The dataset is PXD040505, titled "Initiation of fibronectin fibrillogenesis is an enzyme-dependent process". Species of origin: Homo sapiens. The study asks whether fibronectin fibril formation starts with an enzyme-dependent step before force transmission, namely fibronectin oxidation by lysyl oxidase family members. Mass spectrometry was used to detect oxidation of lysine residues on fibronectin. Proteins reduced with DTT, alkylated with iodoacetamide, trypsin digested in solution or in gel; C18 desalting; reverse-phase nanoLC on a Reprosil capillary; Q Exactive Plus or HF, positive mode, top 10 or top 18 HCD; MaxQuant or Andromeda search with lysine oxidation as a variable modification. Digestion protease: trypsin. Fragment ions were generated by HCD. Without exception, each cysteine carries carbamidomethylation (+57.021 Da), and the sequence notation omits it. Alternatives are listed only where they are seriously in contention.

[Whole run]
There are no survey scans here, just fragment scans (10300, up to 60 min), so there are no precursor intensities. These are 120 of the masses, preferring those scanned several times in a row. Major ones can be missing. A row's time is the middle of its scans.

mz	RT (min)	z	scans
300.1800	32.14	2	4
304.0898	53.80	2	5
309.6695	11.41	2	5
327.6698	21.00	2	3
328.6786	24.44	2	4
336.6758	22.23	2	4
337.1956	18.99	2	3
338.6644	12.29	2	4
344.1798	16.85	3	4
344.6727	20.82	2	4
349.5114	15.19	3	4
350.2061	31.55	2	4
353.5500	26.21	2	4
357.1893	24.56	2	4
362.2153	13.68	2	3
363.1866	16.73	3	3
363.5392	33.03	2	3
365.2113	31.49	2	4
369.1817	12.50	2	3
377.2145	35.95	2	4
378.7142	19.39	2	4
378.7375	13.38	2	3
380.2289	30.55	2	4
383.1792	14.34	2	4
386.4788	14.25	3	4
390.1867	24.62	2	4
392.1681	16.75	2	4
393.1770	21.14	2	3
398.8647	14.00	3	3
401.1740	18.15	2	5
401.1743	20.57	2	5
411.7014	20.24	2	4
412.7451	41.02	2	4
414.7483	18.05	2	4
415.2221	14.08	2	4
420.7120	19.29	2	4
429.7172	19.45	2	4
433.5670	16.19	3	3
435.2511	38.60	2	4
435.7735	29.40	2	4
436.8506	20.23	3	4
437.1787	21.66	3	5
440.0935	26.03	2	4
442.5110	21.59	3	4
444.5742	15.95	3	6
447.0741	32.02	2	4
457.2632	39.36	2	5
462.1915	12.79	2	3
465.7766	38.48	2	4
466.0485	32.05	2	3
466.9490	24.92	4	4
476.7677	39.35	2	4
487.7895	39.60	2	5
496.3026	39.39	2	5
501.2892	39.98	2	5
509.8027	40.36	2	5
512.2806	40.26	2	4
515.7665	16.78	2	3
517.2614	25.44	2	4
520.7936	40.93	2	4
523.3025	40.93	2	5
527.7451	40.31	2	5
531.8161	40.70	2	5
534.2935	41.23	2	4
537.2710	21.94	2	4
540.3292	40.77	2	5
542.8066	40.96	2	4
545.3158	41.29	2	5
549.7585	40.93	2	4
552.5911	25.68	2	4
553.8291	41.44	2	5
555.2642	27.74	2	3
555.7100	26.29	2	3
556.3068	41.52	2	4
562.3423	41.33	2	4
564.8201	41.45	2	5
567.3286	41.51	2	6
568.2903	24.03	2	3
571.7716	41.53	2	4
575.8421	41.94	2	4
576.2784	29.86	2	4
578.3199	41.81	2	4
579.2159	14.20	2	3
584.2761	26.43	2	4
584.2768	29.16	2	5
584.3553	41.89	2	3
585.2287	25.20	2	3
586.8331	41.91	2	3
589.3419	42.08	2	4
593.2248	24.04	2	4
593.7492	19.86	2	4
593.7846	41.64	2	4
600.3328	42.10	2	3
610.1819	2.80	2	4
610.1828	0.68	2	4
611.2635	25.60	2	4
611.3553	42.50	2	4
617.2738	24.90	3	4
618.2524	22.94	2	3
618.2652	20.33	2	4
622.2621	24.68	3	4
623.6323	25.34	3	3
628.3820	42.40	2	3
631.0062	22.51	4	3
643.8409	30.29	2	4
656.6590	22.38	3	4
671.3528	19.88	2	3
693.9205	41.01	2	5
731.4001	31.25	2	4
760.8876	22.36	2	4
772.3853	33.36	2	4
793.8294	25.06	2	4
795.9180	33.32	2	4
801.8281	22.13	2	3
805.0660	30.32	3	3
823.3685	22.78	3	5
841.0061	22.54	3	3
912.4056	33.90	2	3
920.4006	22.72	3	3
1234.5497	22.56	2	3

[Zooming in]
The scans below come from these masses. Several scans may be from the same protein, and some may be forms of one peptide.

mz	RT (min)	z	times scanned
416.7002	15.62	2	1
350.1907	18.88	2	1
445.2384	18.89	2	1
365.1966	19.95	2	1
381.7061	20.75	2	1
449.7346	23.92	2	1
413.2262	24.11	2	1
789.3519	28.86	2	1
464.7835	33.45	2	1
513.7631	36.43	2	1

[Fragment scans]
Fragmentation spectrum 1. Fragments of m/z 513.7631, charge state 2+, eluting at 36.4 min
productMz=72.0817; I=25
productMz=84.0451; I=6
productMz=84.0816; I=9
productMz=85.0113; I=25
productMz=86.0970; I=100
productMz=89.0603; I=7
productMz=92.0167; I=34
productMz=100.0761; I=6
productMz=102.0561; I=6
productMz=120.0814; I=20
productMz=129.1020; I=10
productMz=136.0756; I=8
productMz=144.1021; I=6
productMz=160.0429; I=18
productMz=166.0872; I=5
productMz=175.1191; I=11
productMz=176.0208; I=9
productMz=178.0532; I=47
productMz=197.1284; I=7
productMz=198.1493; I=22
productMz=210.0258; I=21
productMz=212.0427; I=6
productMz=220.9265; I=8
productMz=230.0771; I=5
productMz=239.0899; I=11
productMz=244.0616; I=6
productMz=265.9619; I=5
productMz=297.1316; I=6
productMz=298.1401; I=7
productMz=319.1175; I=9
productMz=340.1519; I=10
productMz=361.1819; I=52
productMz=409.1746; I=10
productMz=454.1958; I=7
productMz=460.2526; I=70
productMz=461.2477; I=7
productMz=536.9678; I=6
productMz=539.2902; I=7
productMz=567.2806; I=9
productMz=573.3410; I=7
Candidate sequences:
* QLDN[-17.0265]IVGER (confidence 30%)
* Q[-17.0265]LDNIVGER (confidence 20%)
* something else (confidence 50%)
The fragments leave the site open.
Source protein: Keratin, type II cytoskeletal 6B (KRT6B, P04259) (or a close relative), if the peptide is right
Marked peaks (top candidate): 72.08 imm V; 84.05 imm E-H2O; 86.10 imm L/I; 102.06 imm E; 175.12 y1; 340.15 b3-NH3; 361.18 y3; 454.20 b4; 460.25 y4; 567.28 b5; 573.34 y5

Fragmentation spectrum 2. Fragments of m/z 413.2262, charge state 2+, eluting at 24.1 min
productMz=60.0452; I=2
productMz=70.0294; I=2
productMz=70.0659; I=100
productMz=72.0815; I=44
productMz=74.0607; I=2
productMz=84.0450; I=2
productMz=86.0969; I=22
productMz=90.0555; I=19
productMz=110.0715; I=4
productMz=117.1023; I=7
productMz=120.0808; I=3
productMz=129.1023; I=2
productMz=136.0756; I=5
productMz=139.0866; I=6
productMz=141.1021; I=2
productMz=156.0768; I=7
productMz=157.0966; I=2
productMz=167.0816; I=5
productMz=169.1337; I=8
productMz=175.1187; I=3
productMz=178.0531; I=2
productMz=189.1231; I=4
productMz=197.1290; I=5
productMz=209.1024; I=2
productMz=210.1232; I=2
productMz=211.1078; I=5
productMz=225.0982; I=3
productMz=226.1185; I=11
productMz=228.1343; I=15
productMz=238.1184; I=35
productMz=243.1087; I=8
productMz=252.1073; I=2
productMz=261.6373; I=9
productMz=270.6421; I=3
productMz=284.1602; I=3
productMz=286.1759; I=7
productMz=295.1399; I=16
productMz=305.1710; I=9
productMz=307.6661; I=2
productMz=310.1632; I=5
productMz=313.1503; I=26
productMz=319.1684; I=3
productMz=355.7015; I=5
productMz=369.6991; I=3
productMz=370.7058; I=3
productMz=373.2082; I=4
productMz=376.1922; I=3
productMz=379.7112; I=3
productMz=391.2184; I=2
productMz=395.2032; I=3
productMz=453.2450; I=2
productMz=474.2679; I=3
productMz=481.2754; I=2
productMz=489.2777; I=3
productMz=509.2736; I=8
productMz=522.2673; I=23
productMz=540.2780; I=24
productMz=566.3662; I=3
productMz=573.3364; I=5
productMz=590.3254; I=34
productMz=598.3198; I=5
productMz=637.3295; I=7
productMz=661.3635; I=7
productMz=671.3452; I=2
Candidate sequences: no confident match

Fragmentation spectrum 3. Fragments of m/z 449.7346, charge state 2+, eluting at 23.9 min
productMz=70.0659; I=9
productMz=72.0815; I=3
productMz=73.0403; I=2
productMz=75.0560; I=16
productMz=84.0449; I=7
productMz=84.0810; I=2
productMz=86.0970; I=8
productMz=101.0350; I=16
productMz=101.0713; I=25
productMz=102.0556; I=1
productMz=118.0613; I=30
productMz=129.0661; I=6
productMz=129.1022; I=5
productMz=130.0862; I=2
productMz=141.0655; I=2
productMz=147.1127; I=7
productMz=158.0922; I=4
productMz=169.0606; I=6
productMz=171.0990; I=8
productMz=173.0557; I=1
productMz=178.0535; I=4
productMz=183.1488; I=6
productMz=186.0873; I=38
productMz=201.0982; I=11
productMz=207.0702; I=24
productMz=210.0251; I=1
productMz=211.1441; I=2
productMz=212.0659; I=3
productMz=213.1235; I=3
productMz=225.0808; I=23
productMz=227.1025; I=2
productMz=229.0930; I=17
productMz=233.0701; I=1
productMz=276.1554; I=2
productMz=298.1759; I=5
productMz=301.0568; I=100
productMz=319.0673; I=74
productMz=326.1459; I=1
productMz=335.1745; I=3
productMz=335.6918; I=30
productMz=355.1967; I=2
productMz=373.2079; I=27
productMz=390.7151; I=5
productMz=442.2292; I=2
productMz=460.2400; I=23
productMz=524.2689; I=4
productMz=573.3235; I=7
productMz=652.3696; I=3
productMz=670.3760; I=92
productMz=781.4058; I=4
Candidate sequences:
* [+43.0058]-GQPLSPEK (confidence 85%)
* something else (confidence 15%)
Source protein: Immunoglobulin heavy constant mu (IGHM, P01871)
Marked peaks: 70.07 imm P; 73.04 a1; 84.04 imm E-H2O; 84.08 imm K-NH3; 86.10 imm L/I; 101.04 b1; 101.07 imm Q; 102.06 imm E; 129.10 y1-H2O; 130.09 y1-NH3; 147.11 y1; 183.15 PL-CO internal; 201.10 a2; 211.14 PL internal; 212.07 b2-NH3; 227.10 PE internal; 229.09 b2; 276.16 y2; 298.18 PLS internal; 326.15 b3; 335.69 y6 2+; 355.20 y3-H2O; 373.21 y3; 390.72 y7-H2O 2+; 442.23 y4-H2O; 460.24 y4; 524.27 PLSPE internal; 573.32 y5; 652.37 y6-H2O; 670.38 y6; 781.41 y7-NH3

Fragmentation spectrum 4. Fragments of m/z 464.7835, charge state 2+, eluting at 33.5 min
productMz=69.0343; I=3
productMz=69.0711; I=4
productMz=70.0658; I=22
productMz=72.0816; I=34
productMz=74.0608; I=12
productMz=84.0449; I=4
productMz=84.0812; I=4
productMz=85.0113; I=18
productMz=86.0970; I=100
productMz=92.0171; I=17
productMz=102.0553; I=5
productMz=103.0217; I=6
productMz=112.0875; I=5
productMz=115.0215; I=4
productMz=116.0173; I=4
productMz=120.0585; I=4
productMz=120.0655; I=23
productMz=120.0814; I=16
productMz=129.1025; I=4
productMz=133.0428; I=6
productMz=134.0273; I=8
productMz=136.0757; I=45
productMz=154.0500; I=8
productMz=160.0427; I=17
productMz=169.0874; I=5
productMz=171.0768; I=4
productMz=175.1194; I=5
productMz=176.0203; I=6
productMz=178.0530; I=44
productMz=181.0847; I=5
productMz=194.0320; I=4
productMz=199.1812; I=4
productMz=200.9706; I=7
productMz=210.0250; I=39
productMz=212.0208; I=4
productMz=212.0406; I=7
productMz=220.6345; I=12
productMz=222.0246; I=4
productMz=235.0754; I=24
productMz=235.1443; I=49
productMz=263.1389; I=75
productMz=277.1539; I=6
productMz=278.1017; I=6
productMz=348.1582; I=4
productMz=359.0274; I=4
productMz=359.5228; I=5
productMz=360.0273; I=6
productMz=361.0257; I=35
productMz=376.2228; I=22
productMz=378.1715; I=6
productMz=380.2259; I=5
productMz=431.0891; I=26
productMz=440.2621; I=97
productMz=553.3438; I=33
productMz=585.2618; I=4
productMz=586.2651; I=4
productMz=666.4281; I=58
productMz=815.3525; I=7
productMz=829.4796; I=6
Candidate sequences:
* VYLLPPAR (confidence 95%)
Source protein: Immunoglobulin heavy constant mu (IGHM, P01871) (or a close relative)
Marked peaks: 70.07 imm P; 72.08 imm V; 86.10 imm L/I; 112.09 imm R-NH3; 136.08 imm Y; 175.12 y1; 220.63 y4 2+; 235.14 a2; 263.14 b2; 277.15 YL internal; 376.22 b3; 440.26 y4; 553.34 y5; 666.43 y6

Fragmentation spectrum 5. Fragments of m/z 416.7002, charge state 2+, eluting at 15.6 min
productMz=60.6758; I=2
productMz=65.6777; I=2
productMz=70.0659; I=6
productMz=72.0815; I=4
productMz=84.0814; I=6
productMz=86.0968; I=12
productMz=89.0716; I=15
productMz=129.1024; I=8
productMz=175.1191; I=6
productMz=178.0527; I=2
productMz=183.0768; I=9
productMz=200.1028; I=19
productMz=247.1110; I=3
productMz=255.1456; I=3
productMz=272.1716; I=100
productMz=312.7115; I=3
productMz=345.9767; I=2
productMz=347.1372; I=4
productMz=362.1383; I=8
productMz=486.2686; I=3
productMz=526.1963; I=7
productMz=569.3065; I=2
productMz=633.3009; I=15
Candidate sequences:
* AQM[+15.9949]VDPR (confidence 95%)
Source protein: Matrix metalloproteinase-9 (MMP9, P14780)
Marked peaks: 70.07 imm P; 72.08 imm V; 175.12 y1; 183.08 b2-NH3; 200.10 b2; 247.11 M[+15.9949]V internal; 255.15 y2-NH3; 272.17 y2; 347.14 b3; 362.14 M[+15.9949]VD internal; 486.27 y4; 569.31 y5-CH4SO; 633.30 y5

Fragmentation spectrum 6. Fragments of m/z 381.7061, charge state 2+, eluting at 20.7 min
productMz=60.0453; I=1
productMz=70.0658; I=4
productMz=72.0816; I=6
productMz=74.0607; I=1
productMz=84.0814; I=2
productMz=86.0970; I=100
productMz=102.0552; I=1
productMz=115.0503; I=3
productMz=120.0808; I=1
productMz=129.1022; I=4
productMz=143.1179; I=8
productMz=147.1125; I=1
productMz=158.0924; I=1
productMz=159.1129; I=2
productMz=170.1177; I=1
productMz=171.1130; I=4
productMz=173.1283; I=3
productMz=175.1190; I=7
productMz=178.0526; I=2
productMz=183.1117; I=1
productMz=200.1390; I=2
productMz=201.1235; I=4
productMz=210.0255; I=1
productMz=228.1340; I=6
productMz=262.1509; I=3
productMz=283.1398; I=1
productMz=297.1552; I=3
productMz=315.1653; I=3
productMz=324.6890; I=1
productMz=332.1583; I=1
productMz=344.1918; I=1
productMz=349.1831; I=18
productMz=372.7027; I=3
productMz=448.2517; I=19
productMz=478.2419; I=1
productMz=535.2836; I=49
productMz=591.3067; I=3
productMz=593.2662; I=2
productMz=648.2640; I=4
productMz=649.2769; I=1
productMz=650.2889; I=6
Candidate sequences:
* GGLSVSSR (confidence 99%)
Source protein: Keratin, type I cytoskeletal 16 (KRT16, P08779) (or a close relative)
Marked peaks: 60.05 imm S; 72.08 imm V; 86.10 imm L/I; 115.05 b2; 143.12 GL-CO internal; 158.09 y1-NH3; 171.11 GL internal; 173.13 LS-CO internal; 175.12 y1; 183.11 LS-H2O internal; 200.14 a3; 201.12 LS internal; 228.13 b3; 262.15 y2; 297.16 b4-H2O; 315.17 b4; 324.69 y6 2+; 332.16 y3-NH3; 344.19 y7-H2O 2+; 349.18 y3; 372.70 precursor-H2O 2+; 448.25 y4; 535.28 y5

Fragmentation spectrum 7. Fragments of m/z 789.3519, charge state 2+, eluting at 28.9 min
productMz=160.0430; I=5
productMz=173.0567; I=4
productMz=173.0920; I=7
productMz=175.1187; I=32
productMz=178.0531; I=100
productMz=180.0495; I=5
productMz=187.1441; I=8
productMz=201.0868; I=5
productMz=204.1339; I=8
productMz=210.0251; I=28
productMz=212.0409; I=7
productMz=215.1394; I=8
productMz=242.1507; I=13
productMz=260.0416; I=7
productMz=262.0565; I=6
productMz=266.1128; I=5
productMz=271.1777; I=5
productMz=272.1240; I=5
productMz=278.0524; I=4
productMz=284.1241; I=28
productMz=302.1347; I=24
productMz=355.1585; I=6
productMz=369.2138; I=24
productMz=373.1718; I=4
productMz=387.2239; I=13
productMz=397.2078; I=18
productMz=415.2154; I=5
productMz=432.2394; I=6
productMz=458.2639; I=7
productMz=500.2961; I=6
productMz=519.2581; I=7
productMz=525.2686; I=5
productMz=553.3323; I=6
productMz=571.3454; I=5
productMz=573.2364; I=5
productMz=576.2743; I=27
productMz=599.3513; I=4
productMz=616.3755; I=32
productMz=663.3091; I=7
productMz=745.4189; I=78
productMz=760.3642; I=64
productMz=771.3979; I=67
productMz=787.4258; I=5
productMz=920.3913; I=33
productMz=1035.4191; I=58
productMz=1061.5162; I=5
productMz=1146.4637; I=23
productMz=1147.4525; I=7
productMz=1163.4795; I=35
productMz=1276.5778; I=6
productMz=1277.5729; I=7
Candidate sequences:
* EATLQDCPSGPW[+31.9898]GK (confidence 90%)
Source protein: CD5 antigen-like (CD5L, O43866)
Marked peaks: 173.09 a2; 187.14 TL-CO internal; 201.09 b2; 204.13 y2; 215.14 TL internal; 242.15 LQ internal; 284.12 b3-H2O; 302.13 b3; 387.22 a4; 397.21 b4-H2O; 415.22 b4; 519.26 y4; 525.27 b5-H2O; 573.24 y10-H2O 2+; 576.27 y5; 663.31 y6; 760.36 y7; 920.39 y8; 1035.42 y9; 1163.48 y10

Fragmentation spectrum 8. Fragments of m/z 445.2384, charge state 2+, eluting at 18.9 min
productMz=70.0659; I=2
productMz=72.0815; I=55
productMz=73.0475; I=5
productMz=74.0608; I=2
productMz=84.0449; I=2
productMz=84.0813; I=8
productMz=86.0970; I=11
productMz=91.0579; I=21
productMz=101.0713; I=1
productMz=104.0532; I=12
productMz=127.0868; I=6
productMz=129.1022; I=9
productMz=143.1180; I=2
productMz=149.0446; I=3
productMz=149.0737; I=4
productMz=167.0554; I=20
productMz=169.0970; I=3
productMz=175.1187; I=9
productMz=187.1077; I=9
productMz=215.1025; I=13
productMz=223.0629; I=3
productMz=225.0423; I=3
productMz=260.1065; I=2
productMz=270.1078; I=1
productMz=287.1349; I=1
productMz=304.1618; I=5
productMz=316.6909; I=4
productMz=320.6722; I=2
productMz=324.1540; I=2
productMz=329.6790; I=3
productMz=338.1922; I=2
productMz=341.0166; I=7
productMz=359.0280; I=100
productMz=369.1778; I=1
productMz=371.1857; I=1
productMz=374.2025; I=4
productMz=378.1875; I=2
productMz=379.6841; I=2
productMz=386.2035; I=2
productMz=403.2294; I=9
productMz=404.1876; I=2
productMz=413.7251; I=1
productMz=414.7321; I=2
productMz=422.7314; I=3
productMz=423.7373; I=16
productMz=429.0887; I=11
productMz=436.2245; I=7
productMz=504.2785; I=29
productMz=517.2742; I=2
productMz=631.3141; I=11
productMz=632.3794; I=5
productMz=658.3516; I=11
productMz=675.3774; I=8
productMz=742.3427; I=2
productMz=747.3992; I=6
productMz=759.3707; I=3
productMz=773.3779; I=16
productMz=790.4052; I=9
Candidate sequences:
* VDK[+43.0058]TVER (confidence 90%)
Source protein: Immunoglobulin heavy constant gamma 2 (IGHG2, P01859)
Marked peaks: 72.08 imm V; 74.06 imm T; 84.04 imm E-H2O; 175.12 y1; 187.11 a2; 215.10 b2; 287.13 y2-NH3; 304.16 y2; 329.68 y5-NH3 2+; 338.19 y5 2+; 369.18 b3-NH3; 386.20 b3; 403.23 y3; 504.28 y4; 658.35 y5-NH3; 675.38 y5; 773.38 y6-NH3; 790.41 y6

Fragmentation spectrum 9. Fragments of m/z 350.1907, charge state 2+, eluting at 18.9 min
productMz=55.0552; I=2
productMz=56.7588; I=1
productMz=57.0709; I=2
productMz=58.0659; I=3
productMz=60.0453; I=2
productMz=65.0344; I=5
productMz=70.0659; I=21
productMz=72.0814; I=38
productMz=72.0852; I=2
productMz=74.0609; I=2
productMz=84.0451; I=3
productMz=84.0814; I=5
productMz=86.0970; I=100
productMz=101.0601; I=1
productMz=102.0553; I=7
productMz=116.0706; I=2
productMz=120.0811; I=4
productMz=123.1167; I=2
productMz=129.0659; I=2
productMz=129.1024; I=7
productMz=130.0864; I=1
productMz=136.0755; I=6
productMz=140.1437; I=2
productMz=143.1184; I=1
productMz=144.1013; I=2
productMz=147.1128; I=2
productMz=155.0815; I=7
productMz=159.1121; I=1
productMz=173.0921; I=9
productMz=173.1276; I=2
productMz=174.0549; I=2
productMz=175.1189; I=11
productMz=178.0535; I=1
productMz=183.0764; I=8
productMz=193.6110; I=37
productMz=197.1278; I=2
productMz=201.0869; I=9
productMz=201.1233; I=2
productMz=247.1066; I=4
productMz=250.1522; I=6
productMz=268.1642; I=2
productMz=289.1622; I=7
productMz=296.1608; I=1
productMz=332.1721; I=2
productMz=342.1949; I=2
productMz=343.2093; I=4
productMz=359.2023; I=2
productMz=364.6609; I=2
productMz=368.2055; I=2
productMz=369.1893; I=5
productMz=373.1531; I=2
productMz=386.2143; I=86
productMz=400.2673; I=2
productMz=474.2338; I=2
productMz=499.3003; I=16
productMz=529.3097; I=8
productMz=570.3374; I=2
Candidate sequences:
* EALPGGR (confidence 80%)
* something else (confidence 20%)
Source protein: Nuclear receptor subfamily 0 group B member 1 (NR0B1, P51843), if the peptide is right
Marked peaks: 70.07 imm P; 84.05 imm E-H2O; 86.10 imm L/I; 102.06 a1; 155.08 PG internal; 173.09 a2; 175.12 y1; 183.08 b2-H2O; 193.61 y4 2+; 201.09 b2; 250.15 y5 2+; 268.16 LPG internal; 289.16 y3; 296.16 b3-H2O; 368.21 y4-H2O; 369.19 y4-NH3; 386.21 y4; 499.30 y5; 570.34 y6

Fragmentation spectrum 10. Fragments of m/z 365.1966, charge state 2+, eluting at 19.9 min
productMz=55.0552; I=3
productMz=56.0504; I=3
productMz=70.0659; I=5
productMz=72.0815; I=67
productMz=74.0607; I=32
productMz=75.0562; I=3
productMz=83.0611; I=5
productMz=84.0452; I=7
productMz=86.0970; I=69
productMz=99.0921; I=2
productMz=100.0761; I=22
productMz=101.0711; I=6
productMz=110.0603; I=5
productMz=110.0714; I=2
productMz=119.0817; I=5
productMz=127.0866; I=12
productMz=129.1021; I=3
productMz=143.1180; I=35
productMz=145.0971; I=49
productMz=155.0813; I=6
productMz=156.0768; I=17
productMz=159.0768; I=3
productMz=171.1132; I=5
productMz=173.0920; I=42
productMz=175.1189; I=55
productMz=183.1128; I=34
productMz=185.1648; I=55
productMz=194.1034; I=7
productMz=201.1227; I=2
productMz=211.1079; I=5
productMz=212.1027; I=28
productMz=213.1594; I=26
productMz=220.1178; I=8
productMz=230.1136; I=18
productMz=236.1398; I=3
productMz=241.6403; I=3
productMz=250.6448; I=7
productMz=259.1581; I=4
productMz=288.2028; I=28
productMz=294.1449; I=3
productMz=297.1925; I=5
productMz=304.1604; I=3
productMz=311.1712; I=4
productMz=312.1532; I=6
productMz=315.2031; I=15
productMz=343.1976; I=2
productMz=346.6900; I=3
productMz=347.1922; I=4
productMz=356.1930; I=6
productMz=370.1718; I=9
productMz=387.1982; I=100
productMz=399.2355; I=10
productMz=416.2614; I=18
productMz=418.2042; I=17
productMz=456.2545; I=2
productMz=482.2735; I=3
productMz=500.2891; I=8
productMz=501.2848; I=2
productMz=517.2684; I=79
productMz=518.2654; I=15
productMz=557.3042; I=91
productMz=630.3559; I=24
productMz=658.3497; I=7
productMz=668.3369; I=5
Candidate sequences:
* ATGIPDR (confidence 80%)
* something else (confidence 20%)
Source protein: Immunoglobulin kappa variable 3-20 (IGKV3-20, P01619) (or a close relative), if the peptide is right
Marked peaks: 70.07 imm P; 74.06 imm T; 86.10 imm L/I; 143.12 GI-CO internal; 145.10 a2; 155.08 b2-H2O; 159.08 TG internal; 171.11 GI internal; 173.09 b2; 175.12 y1; 212.10 b3-H2O; 230.11 b3; 241.64 y4-H2O 2+; 250.64 y4 2+; 315.20 a4; 343.20 b4; 356.19 precursor-H2O 2+; 370.17 y3-NH3; 387.20 y3; 482.27 y4-H2O; 557.30 y5; 658.35 y6

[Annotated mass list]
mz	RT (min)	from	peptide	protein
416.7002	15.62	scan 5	AQM[+15.9949]VDPR	MMP9
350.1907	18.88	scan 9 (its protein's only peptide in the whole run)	EALPGGR (uncertain)	NR0B1, if the peptide is right (rests on one peptide)
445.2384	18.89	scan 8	VDK[+43.0058]TVER	IGHG2
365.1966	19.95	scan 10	ATGIPDR (uncertain)	IGKV3-20 (or a close relative), if the peptide is right
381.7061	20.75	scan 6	GGLSVSSR	KRT16 (or a close relative)
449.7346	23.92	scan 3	[+43.0058]-GQPLSPEK	IGHM
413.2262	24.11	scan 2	not assigned	-
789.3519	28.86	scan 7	EATLQDCPSGPW[+31.9898]GK	CD5L
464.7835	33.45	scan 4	VYLLPPAR	IGHM (or a close relative)
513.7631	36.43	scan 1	QLDN[-17.0265]IVGER (only a guess)	KRT6B (or a close relative), if the peptide is right

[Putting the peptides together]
- Scans 3 and 4: 2 peptides of Immunoglobulin heavy constant mu (IGHM, P01871). These scans cover residues 331-338 and 369-376 of its 474 residues. 1 of the peptides could also come from a close relative.